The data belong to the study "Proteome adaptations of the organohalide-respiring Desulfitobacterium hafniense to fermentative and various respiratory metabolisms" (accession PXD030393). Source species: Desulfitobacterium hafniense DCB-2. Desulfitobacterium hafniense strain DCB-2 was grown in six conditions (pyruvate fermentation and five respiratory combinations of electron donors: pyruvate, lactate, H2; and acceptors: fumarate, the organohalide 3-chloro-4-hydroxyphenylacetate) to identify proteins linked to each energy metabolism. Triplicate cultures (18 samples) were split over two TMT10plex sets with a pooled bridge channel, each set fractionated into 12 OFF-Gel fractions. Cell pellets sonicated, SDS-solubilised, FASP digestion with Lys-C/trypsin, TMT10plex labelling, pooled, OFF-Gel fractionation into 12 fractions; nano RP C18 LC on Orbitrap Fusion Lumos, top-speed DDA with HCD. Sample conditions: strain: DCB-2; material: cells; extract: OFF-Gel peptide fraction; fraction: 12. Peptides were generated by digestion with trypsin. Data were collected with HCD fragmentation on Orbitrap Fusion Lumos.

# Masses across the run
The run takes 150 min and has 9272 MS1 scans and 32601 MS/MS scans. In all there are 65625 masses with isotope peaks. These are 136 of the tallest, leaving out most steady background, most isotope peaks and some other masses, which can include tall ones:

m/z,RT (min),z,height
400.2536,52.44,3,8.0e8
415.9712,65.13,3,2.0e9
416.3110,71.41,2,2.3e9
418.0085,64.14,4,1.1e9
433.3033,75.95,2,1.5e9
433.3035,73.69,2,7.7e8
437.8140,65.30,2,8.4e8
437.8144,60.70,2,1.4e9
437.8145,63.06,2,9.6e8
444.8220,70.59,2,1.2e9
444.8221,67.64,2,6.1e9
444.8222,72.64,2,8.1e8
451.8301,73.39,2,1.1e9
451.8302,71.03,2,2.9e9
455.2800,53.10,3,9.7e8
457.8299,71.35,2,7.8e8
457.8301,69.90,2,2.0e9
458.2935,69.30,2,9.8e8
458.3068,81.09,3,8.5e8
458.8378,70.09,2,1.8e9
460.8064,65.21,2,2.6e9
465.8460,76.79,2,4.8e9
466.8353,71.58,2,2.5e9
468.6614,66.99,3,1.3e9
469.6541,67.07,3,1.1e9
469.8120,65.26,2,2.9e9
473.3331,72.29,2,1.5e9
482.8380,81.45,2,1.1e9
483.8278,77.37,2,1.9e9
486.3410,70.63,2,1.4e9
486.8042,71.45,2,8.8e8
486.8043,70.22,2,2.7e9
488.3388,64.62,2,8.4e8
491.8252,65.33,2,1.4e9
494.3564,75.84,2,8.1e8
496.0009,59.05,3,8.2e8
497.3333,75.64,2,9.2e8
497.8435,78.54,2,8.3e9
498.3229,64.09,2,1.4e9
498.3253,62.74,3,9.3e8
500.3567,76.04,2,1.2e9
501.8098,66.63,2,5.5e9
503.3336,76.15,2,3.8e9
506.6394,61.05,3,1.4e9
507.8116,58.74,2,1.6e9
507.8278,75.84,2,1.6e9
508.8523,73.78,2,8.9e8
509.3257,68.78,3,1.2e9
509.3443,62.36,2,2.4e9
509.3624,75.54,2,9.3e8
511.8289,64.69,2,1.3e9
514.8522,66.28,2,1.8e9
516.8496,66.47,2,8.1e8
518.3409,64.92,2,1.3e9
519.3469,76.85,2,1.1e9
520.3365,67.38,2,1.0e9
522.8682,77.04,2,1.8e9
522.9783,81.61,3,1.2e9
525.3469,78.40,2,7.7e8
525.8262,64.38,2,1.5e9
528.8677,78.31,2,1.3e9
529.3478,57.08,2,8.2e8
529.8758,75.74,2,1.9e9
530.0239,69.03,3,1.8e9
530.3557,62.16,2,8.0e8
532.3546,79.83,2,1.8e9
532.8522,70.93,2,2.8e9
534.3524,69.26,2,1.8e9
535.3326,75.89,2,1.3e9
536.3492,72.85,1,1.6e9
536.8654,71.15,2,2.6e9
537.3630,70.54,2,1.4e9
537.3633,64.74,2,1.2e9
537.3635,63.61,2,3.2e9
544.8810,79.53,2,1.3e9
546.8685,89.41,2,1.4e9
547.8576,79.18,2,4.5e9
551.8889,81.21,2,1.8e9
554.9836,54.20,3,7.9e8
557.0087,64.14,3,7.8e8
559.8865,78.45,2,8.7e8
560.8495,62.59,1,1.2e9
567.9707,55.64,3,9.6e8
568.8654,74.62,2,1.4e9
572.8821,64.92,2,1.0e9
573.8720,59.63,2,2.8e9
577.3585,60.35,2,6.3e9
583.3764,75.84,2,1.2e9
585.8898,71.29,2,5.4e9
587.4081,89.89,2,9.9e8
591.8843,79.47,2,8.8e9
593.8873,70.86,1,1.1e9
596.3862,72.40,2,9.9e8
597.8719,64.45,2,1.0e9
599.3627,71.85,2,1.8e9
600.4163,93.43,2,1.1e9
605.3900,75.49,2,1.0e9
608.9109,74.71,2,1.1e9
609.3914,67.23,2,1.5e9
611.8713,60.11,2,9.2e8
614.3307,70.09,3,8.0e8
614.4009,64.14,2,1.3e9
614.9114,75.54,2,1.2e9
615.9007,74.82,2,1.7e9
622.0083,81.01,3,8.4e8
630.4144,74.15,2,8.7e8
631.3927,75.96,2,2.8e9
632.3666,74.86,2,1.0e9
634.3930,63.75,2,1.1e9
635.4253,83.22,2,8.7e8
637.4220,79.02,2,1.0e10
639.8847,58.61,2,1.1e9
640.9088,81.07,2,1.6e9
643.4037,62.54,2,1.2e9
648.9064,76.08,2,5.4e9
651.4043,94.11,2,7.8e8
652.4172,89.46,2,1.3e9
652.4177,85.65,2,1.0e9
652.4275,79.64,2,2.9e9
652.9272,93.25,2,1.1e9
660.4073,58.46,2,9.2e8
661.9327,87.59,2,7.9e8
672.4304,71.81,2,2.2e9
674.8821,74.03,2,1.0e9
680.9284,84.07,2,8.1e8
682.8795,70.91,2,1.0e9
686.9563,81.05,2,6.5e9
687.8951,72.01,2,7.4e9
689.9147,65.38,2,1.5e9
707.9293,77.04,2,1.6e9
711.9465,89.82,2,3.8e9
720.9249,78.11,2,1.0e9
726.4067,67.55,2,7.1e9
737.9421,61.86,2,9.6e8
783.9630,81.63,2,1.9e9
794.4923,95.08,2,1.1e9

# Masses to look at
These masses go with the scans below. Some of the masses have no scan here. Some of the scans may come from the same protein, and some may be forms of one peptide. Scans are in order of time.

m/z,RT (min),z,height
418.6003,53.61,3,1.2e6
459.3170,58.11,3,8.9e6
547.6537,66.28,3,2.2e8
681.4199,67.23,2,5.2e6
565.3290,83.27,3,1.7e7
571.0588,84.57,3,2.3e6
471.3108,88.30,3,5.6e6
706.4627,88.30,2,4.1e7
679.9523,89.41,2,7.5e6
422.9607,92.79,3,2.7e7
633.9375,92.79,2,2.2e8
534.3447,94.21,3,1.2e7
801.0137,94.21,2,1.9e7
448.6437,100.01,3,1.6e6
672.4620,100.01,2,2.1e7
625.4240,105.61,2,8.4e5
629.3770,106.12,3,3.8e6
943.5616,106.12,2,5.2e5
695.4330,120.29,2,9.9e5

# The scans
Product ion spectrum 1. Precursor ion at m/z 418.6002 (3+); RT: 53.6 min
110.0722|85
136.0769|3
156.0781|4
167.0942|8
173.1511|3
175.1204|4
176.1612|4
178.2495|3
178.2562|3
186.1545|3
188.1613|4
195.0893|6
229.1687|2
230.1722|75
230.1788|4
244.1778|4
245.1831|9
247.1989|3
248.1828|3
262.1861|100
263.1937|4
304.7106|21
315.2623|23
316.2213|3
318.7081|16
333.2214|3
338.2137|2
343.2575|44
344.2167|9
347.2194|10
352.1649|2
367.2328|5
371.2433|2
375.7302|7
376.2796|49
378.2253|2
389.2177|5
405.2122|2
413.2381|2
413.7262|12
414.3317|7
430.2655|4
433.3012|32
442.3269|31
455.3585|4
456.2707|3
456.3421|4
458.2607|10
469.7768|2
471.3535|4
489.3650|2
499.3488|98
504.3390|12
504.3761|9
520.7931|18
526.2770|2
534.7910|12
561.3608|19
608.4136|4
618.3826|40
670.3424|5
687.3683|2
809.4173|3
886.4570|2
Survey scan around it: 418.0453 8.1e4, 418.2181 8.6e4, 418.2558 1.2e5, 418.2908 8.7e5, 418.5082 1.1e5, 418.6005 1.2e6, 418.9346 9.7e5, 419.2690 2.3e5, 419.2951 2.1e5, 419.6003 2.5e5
Top candidate: (+229.16)-LVGHGGAGK(+229.16)
Confidence: 0.99
Other possibilities: none
Peak identities:
imm(H): 110.07
int(GH-CO): 167.09
int(GH): 195.09
tag ion: 230.17
a1: 315.26
b4(2+): 318.71
b5-H2O(2+): 338.21
b1: 343.26
b5(2+): 347.22
b6(2+): 375.73
y1: 376.28
y6(2+): 378.23
a2: 414.33
y2: 433.30
b2: 442.33
y8(2+): 456.27
a3: 471.35
b3: 499.35
y3: 504.34
y4: 561.36
y5: 618.38

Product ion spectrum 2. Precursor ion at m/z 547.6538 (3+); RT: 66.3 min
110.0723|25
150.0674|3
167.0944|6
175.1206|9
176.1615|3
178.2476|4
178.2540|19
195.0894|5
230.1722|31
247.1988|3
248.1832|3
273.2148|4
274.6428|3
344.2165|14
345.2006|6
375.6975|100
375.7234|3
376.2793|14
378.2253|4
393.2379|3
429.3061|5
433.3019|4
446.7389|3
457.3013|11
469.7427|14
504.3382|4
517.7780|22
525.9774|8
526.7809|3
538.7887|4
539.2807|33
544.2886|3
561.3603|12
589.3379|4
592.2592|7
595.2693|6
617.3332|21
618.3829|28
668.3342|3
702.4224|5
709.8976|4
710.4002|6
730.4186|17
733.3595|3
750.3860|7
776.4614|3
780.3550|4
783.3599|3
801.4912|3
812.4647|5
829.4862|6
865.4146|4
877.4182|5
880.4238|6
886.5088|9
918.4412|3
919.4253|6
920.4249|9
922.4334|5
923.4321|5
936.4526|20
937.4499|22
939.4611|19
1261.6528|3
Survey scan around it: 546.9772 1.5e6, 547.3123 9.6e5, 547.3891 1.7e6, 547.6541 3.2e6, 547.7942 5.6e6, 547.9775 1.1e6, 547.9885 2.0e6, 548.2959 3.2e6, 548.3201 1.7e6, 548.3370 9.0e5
Relative to scan 1, this peptide measures about 387.16 Da heavier. The peaks in common include that scan's y1, y2, y3, y4, y5 and y6(2+). Moved by the same mass: that scan's b1 to 730.42 (b4 here), b2 to 829.49 (b5 here), b3 to 886.51 (b6 here).
Top candidate: (+229.16)-NIC(+57.02)LVGHGGAGK(+229.16)
Confidence: 0.99
Other possibilities: none
Peak identities:
imm(H): 110.07
tag ion: 230.17
b1: 344.22
y1: 376.28
y6(2+): 378.23
a2: 429.31
y2: 433.30
b2: 457.30
y3: 504.34
y4: 561.36
a3: 589.34
b3: 617.33
y5: 618.38
a4: 702.42
b4: 730.42
a5: 801.49
y7: 812.46
b5: 829.49
b6: 886.51

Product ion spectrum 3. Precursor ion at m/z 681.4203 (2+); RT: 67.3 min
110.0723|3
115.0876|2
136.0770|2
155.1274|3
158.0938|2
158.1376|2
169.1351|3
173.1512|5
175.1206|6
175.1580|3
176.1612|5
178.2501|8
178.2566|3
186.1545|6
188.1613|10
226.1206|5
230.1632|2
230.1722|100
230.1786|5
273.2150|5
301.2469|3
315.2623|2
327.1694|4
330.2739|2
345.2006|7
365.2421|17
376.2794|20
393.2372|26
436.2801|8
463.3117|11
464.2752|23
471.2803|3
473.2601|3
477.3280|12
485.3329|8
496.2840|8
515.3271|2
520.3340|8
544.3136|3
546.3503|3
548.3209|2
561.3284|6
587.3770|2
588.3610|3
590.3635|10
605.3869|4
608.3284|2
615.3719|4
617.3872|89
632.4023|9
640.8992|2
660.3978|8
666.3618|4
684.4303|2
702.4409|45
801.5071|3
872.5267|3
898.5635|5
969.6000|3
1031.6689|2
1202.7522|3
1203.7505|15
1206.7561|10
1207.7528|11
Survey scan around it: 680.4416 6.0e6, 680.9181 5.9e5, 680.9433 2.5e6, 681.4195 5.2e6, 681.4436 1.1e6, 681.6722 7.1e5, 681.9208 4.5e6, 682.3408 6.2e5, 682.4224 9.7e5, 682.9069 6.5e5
Top candidate: (+229.16)-YAPVPQTK(+229.16)
Confidence: 0.99
Other possibilities: none
Peak identities:
imm(Y): 136.08
tag ion: 230.17
int(PQT): 327.17
a1: 365.24
y1: 376.28
b1: 393.24
a2: 436.28
b2: 464.28
y2: 477.33
b3: 561.33
y3-H2O: 587.38
y3-NH3: 588.36
y3: 605.39
a4: 632.40
b4: 660.40
y4-H2O: 684.43
y4: 702.44
y5: 801.51
y6: 898.56
y7: 969.60

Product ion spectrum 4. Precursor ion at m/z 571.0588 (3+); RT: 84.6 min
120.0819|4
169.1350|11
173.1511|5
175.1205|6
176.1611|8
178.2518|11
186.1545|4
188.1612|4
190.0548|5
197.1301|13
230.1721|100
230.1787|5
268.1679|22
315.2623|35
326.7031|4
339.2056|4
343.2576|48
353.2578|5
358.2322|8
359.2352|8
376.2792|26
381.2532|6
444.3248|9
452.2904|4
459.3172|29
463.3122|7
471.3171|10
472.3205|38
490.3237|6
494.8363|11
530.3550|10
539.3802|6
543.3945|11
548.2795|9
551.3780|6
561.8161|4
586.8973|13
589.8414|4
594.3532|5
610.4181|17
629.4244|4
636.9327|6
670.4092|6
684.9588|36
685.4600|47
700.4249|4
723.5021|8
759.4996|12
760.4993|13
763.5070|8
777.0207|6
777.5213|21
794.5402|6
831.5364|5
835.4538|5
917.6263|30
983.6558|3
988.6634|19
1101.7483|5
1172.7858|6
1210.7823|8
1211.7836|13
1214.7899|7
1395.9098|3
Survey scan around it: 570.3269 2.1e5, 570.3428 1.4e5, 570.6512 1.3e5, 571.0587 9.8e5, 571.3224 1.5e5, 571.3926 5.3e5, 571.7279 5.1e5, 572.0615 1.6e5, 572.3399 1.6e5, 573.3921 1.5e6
Top candidate: (+229.16)-LPVAIAPK(+229.16)SK(+229.16)
Confidence: 0.99
Other possibilities: none
Peak identities:
tag ion: 230.17
int(PVA): 268.17
a1: 315.26
b1: 343.26
y1: 376.28
int(PVAI): 381.25
int(PVAIA): 452.29
y4(2+): 459.32
y2: 463.31
y5(2+): 494.84
b3: 539.38
y6(2+): 551.38
y7(2+): 586.90
b4: 610.42
y9(2+): 684.96
y9(2+) M+1: 685.46
b5: 723.50
b6: 794.54
y4: 917.63
y5: 988.66
y6: 1101.75
y7: 1172.79

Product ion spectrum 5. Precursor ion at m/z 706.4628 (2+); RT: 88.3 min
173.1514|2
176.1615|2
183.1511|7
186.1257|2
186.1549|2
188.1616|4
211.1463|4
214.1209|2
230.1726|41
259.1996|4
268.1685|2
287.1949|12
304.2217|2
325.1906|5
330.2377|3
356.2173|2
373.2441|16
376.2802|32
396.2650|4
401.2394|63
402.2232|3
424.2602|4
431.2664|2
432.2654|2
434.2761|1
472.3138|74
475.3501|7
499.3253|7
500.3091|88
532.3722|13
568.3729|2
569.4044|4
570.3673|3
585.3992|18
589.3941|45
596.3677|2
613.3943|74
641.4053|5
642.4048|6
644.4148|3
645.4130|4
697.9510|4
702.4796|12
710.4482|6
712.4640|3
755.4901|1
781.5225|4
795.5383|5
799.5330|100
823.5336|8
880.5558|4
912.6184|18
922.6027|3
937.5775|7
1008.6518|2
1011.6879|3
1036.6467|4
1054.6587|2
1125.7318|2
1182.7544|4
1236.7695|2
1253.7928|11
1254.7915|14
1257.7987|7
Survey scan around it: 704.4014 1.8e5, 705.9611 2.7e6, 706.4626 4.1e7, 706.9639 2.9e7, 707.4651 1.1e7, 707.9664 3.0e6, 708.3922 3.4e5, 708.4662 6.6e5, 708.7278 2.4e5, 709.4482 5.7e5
Top candidate: (+229.16)-GNVLPIGGVK(+229.16)
Confidence: 0.99
Other possibilities: none
Peak identities:
int(LP-CO): 183.15
int(NV-CO): 186.13
int(LP): 211.15
int(NV): 214.12
tag ion: 230.17
a1: 259.20
int(PIG): 268.17
b1: 287.19
int(PIGG): 325.19
a2: 373.24
y1: 376.28
b2: 401.24
int(NVLP): 424.26
a3: 472.31
y2: 475.35
b3: 500.31
y3: 532.37
a4: 585.40
y4: 589.39
b4-NH3: 596.37
b4: 613.39
precursor-NH3(2+): 697.95
y5: 702.48
b5: 710.45
a6: 795.54
y6: 799.53
b6: 823.53
b7: 880.56
y7: 912.62
b8: 937.58
a9: 1008.65
y8: 1011.69
b9: 1036.65
y9: 1125.73

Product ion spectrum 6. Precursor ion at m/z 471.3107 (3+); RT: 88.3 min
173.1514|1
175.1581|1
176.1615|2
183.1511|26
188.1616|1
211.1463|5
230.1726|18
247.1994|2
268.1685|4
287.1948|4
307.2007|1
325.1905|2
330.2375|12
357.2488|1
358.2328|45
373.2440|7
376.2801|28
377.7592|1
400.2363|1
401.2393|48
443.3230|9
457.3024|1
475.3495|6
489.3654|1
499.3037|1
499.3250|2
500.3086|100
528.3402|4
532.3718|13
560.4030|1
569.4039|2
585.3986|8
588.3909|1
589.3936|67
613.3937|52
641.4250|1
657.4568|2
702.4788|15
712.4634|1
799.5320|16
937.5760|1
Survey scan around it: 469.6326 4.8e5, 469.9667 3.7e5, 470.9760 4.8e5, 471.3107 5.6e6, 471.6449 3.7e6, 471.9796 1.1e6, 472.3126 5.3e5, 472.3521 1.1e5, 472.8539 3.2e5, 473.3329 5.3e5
Same neutral mass as scan 5, at another charge and at about the same time. The peaks in common include that scan's b4, b8, y1, y2, y3, y4, y5 and y6.
Top candidate: (+229.16)-GNVLPIGGVK(+229.16)
Confidence: 0.99
Other possibilities: none
Peak identities:
int(LP-CO): 183.15
int(LP): 211.15
tag ion: 230.17
int(PIG): 268.17
b1: 287.19
int(PIGG): 325.19
a2: 373.24
y1: 376.28
b2: 401.24
y2: 475.35
b3: 500.31
y3: 532.37
a4: 585.40
y4: 589.39
b4: 613.39
y5: 702.48
y6: 799.53
b8: 937.58

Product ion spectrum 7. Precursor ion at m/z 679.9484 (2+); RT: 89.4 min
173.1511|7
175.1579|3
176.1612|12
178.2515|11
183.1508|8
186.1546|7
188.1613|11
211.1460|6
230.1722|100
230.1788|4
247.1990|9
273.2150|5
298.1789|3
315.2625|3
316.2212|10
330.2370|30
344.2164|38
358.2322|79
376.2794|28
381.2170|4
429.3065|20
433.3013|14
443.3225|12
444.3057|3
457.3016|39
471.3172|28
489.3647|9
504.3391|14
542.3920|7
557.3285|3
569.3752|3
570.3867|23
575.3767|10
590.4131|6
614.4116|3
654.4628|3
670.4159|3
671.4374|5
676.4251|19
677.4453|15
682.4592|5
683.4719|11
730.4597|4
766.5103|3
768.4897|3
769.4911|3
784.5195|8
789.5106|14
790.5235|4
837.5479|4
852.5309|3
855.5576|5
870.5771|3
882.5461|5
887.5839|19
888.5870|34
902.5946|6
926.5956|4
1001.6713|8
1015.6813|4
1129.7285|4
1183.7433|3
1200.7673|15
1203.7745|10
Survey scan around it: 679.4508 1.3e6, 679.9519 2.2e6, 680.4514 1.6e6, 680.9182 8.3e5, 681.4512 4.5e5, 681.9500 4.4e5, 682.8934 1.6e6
Top candidate: (+229.16)-NLILTAAGK(+229.16)
Confidence: 0.99
Other possibilities: none
Peak identities:
tag ion: 230.17
a1: 316.22
b1: 344.22
y1: 376.28
a2: 429.31
y2: 433.30
b2: 457.30
y3: 504.34
a3: 542.39
b3: 570.39
y4: 575.38
precursor-NH3(2+): 671.44
y5: 676.43
b4: 683.47
b5-H2O: 766.51
b5: 784.52
y6: 789.51
b6-H2O: 837.55
b6: 855.56
y7: 902.59
b7: 926.60
y8: 1015.68
Apparently also in the isolation window: (+229.16)-QLPISTLK(+229.16), charge 2, m/z 679.45; its peaks: b2 471.32, y2 489.36, y3 590.41, y4 677.45, b5 768.49, y6 887.58

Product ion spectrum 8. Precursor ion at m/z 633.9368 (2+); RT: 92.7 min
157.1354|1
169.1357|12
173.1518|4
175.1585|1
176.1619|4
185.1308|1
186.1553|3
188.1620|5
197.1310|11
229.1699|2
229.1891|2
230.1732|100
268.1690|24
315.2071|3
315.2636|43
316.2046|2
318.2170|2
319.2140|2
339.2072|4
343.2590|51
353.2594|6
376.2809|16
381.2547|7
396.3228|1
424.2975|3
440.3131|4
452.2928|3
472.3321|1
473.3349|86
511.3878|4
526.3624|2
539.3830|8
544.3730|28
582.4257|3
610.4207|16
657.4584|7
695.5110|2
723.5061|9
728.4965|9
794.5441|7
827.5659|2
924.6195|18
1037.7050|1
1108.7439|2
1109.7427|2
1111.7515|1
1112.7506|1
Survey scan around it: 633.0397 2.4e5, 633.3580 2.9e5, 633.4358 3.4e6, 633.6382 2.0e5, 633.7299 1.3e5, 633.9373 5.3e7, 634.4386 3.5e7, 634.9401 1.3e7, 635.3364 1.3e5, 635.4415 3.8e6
Compared with scan 4, this peptide measures about 444.30 Da lighter. The peaks in common include scan 4's b1, b3, b4, b5, b6 and y1. Moved by the same mass: scan 4's y4 to 473.33 (y2 here), y5 to 544.37 (y3 here), y6 to 657.46 (y4 here), y7 to 728.50 (y5 here).
Top candidate: (+229.16)-LPVAIAPK(+229.16)
Confidence: 0.99
Other possibilities: none
Peak identities:
int(AI-CO): 157.14
int(PV-CO): 169.14
int(AI): 185.13
int(PV): 197.13
tag ion: 230.17
int(PVA): 268.17
a1: 315.26
b1: 343.26
y1: 376.28
int(PVAI): 381.25
b2: 440.31
int(PVAIA): 452.29
y2: 473.33
a3: 511.39
y3-H2O: 526.36
b3: 539.38
y3: 544.37
a4: 582.43
b4: 610.42
y4: 657.46
a5: 695.51
b5: 723.51
y5: 728.50
b6: 794.54
y6: 827.57
y7: 924.62

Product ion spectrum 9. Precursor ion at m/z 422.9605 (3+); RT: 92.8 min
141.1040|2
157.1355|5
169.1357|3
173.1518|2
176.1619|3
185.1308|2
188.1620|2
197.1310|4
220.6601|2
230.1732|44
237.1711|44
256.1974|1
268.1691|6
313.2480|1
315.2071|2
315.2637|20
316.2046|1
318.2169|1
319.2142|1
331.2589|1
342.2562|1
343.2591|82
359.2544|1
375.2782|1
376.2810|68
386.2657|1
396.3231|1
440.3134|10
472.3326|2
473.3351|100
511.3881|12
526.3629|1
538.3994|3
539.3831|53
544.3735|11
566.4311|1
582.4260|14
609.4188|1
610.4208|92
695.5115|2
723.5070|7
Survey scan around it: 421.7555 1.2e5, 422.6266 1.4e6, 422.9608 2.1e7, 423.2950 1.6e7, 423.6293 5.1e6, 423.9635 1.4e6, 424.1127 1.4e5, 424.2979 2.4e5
Same neutral mass as scan 8, at another charge and at about the same time. The peaks in common include that scan's b1, b2, b3, b4, b5, y1, y2 and y3.
Top candidate: (+229.16)-LPVAIAPK(+229.16)
Confidence: 0.99
Other possibilities: none
Peak identities:
int(AI-CO): 157.14
int(PV-CO): 169.14
int(AI): 185.13
int(PV): 197.13
tag ion: 230.17
y2(2+): 237.17
int(PVA): 268.17
a1: 315.26
b1: 343.26
y1-NH3: 359.25
y1: 376.28
b2: 440.31
y2: 473.34
a3: 511.39
y3-H2O: 526.36
b3: 539.38
y3: 544.37
a4: 582.43
b4: 610.42
a5: 695.51
b5: 723.51

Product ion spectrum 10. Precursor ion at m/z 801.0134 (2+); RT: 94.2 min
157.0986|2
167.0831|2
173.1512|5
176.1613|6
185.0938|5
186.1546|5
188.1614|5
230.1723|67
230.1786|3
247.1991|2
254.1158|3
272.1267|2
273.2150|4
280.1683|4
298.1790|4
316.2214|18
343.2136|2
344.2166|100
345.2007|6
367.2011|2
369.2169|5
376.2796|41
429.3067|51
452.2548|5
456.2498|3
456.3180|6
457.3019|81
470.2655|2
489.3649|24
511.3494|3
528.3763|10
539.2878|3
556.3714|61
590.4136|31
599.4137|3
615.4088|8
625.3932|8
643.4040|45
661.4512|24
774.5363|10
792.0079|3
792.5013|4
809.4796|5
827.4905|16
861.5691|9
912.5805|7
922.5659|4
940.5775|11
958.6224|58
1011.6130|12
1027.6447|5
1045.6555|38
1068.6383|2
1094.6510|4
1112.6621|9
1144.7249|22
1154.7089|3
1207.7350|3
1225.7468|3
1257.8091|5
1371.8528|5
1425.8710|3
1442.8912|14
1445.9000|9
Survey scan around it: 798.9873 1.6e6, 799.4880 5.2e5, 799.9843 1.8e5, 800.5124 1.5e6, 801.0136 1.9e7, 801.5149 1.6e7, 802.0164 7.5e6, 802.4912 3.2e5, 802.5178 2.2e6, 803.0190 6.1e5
Top candidate: (+229.16)-NIVSPSLATLK(+229.16)
Confidence: 0.99
Other possibilities: none
Peak identities:
int(SP-CO): 157.10
int(SP-H2O): 167.08
int(SP): 185.09
tag ion: 230.17
int(SPS-H2O): 254.12
int(SPS): 272.13
int(PSL-H2O): 280.17
int(PSL): 298.18
a1: 316.22
b1: 344.22
int(PSLA): 369.22
y1: 376.28
a2: 429.31
b2: 457.30
int(PSLAT): 470.27
y2: 489.36
a3: 528.38
b3: 556.37
y3: 590.41
a4: 615.41
b4-H2O: 625.39
b4: 643.40
y4: 661.45
y5: 774.54
precursor-H2O(2+): 792.01
precursor-NH3(2+): 792.50
b6-H2O: 809.48
b6: 827.49
y6: 861.57
a7: 912.58
b7-H2O: 922.57
b7: 940.58
y7: 958.62
b8: 1011.61
y8-H2O: 1027.64
y8: 1045.66
b9-H2O: 1094.65
b9: 1112.66
y9: 1144.72
b10-H2O: 1207.74
b10: 1225.75
y10: 1257.81

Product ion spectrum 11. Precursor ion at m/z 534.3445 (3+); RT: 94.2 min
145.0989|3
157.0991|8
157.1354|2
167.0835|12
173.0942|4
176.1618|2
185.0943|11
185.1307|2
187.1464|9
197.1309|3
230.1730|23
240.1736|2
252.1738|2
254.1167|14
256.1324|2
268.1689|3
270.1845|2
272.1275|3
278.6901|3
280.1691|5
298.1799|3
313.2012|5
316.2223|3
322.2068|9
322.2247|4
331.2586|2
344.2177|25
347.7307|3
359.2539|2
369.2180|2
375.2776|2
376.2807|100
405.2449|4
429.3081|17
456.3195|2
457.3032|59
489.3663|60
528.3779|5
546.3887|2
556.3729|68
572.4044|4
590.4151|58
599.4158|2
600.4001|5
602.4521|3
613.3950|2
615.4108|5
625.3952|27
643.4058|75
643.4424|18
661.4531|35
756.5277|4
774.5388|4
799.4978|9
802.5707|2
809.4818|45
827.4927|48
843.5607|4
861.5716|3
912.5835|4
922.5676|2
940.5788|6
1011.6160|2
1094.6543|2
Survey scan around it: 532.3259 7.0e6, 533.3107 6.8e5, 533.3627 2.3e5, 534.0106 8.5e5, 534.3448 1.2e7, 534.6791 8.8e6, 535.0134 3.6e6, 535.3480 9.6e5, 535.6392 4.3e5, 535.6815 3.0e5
Same neutral mass as scan 10, at another charge and at about the same time. Recurring here: scan 10's b7, b8, y1, y2, y3, y4, y5 and y6.
Top candidate: (+229.16)-NIVSPSLATLK(+229.16)
Confidence: 0.99
Other possibilities: none
Peak identities:
int(AT-CO): 145.10
int(SP-CO): 157.10
int(LA-CO): 157.14
int(SP-H2O): 167.08
int(AT): 173.09
int(SP): 185.09
int(LA): 185.13
tag ion: 230.17
int(SPS-H2O): 254.12
int(SPS): 272.13
int(PSL-H2O): 280.17
int(PSL): 298.18
a1: 316.22
y4-H2O(2+): 322.22
b1: 344.22
y1-NH3: 359.25
int(PSLA): 369.22
y1: 376.28
a2: 429.31
b2: 457.30
y2: 489.37
a3: 528.38
b3: 556.37
y3-H2O: 572.40
y3: 590.42
a4: 615.41
b4-H2O: 625.40
b4: 643.41
y4-H2O: 643.44
y4: 661.45
y5-H2O: 756.53
y5: 774.54
a6: 799.50
b6-H2O: 809.48
b6: 827.49
y6-H2O: 843.56
y6: 861.57
a7: 912.58
b7-H2O: 922.57
b7: 940.58
b8: 1011.62
b9-H2O: 1094.65

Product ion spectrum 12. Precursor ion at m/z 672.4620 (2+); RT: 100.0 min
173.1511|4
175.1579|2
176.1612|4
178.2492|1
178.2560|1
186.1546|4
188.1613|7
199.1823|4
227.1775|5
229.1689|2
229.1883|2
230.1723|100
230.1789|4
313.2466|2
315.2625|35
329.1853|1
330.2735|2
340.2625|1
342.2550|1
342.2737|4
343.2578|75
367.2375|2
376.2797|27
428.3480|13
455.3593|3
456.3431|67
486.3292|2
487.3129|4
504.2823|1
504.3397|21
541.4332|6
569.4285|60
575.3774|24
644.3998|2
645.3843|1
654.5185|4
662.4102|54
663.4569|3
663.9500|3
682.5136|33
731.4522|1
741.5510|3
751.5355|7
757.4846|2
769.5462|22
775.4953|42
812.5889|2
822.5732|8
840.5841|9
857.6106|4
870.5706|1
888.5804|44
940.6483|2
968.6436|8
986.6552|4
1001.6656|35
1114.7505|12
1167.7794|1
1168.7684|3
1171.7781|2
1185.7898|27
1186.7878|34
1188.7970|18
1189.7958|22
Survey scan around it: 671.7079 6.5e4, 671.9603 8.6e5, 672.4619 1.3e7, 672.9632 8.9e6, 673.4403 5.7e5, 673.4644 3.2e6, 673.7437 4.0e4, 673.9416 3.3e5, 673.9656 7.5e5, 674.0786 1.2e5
Top candidate: (+229.16)-LILLSAQK(+229.16)
Confidence: 0.99
Other possibilities: none
Peak identities:
int(IL-CO): 199.18
int(IL): 227.18
tag ion: 230.17
a1: 315.26
int(ILL): 340.26
b1: 343.26
y1: 376.28
a2: 428.35
b2: 456.34
y2-H2O: 486.33
y2-NH3: 487.31
y2: 504.34
a3: 541.43
b3: 569.43
y3: 575.38
y4-H2O: 644.40
y4-NH3: 645.38
a4: 654.52
y4: 662.41
precursor-H2O(2+): 663.46
precursor-NH3(2+): 663.95
b4: 682.51
a5: 741.55
b5-H2O: 751.54
y5-H2O: 757.48
b5: 769.55
y5: 775.50
a6: 812.59
b6-H2O: 822.57
b6: 840.58
y6-H2O: 870.57
y6: 888.58
a7: 940.65
b7: 968.64
y7: 1001.67

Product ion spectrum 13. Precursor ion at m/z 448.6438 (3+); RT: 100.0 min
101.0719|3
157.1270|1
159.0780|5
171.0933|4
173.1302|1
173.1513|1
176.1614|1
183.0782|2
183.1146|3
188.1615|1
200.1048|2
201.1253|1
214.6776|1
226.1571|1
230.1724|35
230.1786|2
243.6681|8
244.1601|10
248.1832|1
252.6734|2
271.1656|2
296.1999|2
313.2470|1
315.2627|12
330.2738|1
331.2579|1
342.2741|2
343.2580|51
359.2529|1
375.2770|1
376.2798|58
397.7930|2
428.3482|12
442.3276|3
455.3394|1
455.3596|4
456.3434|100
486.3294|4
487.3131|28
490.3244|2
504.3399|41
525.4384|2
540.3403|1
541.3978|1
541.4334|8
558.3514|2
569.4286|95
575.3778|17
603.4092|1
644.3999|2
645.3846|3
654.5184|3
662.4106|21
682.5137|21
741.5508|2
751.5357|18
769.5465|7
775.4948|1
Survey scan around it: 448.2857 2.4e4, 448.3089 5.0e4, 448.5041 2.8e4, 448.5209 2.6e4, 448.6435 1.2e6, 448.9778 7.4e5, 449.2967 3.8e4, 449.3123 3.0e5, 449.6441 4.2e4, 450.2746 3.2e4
The same neutral mass as scan 12, in a different charge state and at about the same time. The peaks in common include scan 12's b3, b4, b5, y1, y2, y3, y4 and y5.
Top candidate: (+229.16)-LILLSAQK(+229.16)
Confidence: 0.99
Other possibilities: none
Peak identities:
imm(Q): 101.07
int(SA): 159.08
int(LS-CO): 173.13
int(LS-H2O): 183.11
int(AQ): 200.10
int(LS): 201.13
tag ion: 230.17
y2-NH3(2+): 244.16
y2(2+): 252.67
a1: 315.26
b1: 343.26
y1-NH3: 359.25
y1: 376.28
a2: 428.35
b2: 456.34
y2-H2O: 486.33
y2-NH3: 487.31
y2: 504.34
a3: 541.43
y3-NH3: 558.35
b3: 569.43
y3: 575.38
y4-H2O: 644.40
y4-NH3: 645.38
a4: 654.52
y4: 662.41
b4: 682.51
a5: 741.55
b5-H2O: 751.54
b5: 769.55
y5: 775.49

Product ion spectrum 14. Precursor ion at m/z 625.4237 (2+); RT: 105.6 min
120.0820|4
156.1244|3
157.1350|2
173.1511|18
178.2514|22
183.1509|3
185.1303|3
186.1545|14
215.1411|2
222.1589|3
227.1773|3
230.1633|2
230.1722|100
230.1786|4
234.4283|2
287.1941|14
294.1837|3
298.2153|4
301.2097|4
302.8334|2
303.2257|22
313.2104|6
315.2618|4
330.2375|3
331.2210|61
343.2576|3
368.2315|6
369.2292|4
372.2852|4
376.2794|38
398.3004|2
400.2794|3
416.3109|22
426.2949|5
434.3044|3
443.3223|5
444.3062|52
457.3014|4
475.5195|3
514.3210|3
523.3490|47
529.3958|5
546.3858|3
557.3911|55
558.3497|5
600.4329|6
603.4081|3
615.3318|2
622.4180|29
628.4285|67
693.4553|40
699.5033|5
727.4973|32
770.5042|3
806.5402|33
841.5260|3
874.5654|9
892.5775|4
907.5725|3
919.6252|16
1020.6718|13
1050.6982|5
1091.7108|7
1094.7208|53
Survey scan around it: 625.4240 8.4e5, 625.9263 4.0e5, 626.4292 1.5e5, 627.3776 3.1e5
Top candidate: (+229.16)-TILAVFK(+229.16)
Confidence: 0.99
Other possibilities: none
Peak identities:
imm(F): 120.08
int(LA-CO): 157.14
int(LA): 185.13
int(IL): 227.18
tag ion: 230.17
int(ILA): 298.22
a1: 303.23
b1: 331.22
y1: 376.28
a2: 416.31
b2-H2O: 426.29
b2: 444.31
y2: 523.35
a3: 529.40
b3: 557.39
a4: 600.43
y3: 622.42
b4: 628.43
y4: 693.46
a5: 699.50
b5: 727.50
y5: 806.54
b6: 874.57
y6: 919.63

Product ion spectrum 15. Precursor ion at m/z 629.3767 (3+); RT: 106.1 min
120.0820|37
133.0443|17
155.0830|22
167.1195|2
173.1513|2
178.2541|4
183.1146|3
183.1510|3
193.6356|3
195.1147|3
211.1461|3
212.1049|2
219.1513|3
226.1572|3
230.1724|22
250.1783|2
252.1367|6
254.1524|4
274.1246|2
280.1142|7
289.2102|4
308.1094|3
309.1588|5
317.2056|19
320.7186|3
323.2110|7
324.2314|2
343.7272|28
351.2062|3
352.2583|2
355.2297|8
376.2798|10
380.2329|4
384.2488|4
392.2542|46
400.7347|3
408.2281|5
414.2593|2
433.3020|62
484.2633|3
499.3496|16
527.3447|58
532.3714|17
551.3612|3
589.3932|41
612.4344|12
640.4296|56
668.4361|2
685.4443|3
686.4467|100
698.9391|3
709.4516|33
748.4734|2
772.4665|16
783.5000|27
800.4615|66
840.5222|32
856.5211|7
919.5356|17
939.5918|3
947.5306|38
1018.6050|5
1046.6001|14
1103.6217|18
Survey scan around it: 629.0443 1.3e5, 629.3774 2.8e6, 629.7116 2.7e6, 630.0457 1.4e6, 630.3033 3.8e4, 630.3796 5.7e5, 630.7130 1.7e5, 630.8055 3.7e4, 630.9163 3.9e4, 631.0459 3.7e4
Top candidate: (+229.16)-SPIIC(+57.02)FVGPPGVGK(+229.16)
Confidence: 0.99
Other possibilities: none
Peak identities:
imm(F): 120.08
imm(C(cam)): 133.04
int(GP): 155.08
int(PP-CO): 167.12
int(PI-CO): 183.15
int(PP): 195.11
int(PI): 211.15
tag ion: 230.17
int(GPP): 252.14
int(VGP): 254.15
int(IC(+57.02)): 274.12
int(C(+57.02)F-CO): 280.11
a1: 289.21
int(C(+57.02)F): 308.11
int(GPPG): 309.16
b1: 317.21
int(PII): 324.23
y5(2+): 343.73
int(VGPP): 351.21
y1: 376.28
y6(2+): 392.25
int(PPGVG): 408.23
b2: 414.26
y2: 433.30
int(PIIC(+57.02)): 484.26
a3: 499.35
b3: 527.34
y3: 532.37
y4: 589.39
a4: 612.43
b4: 640.43
y5: 686.45
a5: 772.47
y6: 783.50
b5: 800.46
y7: 840.52
a6: 919.54
y8: 939.59
b6: 947.53
a7: 1018.61
b7: 1046.60
b8: 1103.62

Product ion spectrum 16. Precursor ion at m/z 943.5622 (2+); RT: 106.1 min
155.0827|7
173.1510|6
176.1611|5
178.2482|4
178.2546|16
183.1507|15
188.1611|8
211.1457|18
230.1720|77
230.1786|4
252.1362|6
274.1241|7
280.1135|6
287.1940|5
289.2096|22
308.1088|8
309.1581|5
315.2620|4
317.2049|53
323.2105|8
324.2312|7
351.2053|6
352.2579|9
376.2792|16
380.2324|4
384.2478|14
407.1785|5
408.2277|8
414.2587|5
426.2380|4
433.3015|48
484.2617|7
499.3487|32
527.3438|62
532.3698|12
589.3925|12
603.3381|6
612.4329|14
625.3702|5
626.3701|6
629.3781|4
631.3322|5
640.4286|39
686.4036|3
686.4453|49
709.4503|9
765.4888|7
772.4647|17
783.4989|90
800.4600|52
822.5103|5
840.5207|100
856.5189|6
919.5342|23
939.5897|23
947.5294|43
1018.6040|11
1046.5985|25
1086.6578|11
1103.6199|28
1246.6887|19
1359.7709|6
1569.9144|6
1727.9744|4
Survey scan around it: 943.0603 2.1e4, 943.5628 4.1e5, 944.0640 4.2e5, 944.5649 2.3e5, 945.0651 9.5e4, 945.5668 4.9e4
The same neutral mass as scan 15, in a different charge state and at about the same time. The peaks in common include scan 15's y1, y2, y3, y4, y5, y6, y7 and y8.
Top candidate: (+229.16)-SPIIC(+57.02)FVGPPGVGK(+229.16)
Confidence: 0.99
Other possibilities: none
Peak identities:
int(GP): 155.08
int(PI-CO): 183.15
int(PI): 211.15
tag ion: 230.17
int(GPP): 252.14
int(IC(+57.02)): 274.12
int(C(+57.02)F-CO): 280.11
a1: 289.21
int(C(+57.02)F): 308.11
int(GPPG): 309.16
b1: 317.20
int(PII): 324.23
int(VGPP): 351.21
y1: 376.28
int(C(+57.02)FV): 407.18
int(PPGVG): 408.23
b2: 414.26
y2: 433.30
int(PIIC(+57.02)): 484.26
a3: 499.35
b3: 527.34
y3: 532.37
y4: 589.39
a4: 612.43
int(PIIC(+57.02)F): 631.33
b4: 640.43
y5: 686.45
a5: 772.46
y6: 783.50
b5: 800.46
y7: 840.52
a6: 919.53
y8: 939.59
b6: 947.53
a7: 1018.60
b7: 1046.60
y9: 1086.66
b8: 1103.62
y10: 1246.69
y11: 1359.77
y13: 1569.91

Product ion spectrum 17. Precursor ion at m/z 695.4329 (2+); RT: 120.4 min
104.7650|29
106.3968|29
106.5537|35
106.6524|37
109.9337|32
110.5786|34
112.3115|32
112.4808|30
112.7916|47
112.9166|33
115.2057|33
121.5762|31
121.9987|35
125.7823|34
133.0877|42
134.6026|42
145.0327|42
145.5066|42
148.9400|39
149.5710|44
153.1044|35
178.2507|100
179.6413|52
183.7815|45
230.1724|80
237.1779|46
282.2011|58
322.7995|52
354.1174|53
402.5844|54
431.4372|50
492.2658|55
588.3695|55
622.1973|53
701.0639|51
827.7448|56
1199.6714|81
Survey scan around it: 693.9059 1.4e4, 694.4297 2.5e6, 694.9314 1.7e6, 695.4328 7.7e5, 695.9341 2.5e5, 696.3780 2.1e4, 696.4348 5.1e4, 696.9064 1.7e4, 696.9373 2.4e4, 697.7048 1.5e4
Top candidate: unidentified

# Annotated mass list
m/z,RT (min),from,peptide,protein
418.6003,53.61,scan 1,(+229.16)-LVGHGGAGK(+229.16),Elongation factor G (B8FYS2)
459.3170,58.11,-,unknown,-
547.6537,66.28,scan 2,(+229.16)-NIC(+57.02)LVGHGGAGK(+229.16),Elongation factor G (B8FYS2)
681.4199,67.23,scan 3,(+229.16)-YAPVPQTK(+229.16),Elongation factor G (B8FYS2)
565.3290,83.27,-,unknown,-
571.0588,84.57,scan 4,(+229.16)-LPVAIAPK(+229.16)SK(+229.16),Elongation factor G (B8FYS2)
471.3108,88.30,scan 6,(+229.16)-GNVLPIGGVK(+229.16),lon
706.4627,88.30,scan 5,(+229.16)-GNVLPIGGVK(+229.16),lon
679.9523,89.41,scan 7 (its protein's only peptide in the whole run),(+229.16)-NLILTAAGK(+229.16),"Transcriptional regulator, LysR family (B8FQI3) (rests on one peptide)"
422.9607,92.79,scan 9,(+229.16)-LPVAIAPK(+229.16),Elongation factor G (B8FYS2)
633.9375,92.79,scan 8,(+229.16)-LPVAIAPK(+229.16),Elongation factor G (B8FYS2)
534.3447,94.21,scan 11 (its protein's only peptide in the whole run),(+229.16)-NIVSPSLATLK(+229.16),"Transcriptional regulator, XRE family (B8FZM0) (rests on one peptide)"
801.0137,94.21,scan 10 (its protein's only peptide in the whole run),(+229.16)-NIVSPSLATLK(+229.16),"Transcriptional regulator, XRE family (B8FZM0) (rests on one peptide)"
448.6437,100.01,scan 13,(+229.16)-LILLSAQK(+229.16),lon
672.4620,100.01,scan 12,(+229.16)-LILLSAQK(+229.16),lon
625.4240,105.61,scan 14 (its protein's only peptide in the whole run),(+229.16)-TILAVFK(+229.16),Uncharacterized protein (B8FPJ6) (rests on one peptide)
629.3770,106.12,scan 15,(+229.16)-SPIIC(+57.02)FVGPPGVGK(+229.16),lon
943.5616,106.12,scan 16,(+229.16)-SPIIC(+57.02)FVGPPGVGK(+229.16),lon
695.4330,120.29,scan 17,unknown,-

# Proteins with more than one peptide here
- Scans 1, 2, 3, 4, 8 and 9: 5 peptides of Elongation factor G (Dhaf_2972, B8FYS2). These scans cover residues 11-22, 277-284 and 386-395 of its 673 residues.
- Scans 5, 6, 12, 13, 15 and 16: 3 peptides of Lon protease (lon, B8FVH1). These scans cover residues 45-52, 346-359 and 708-717 of its 804 residues.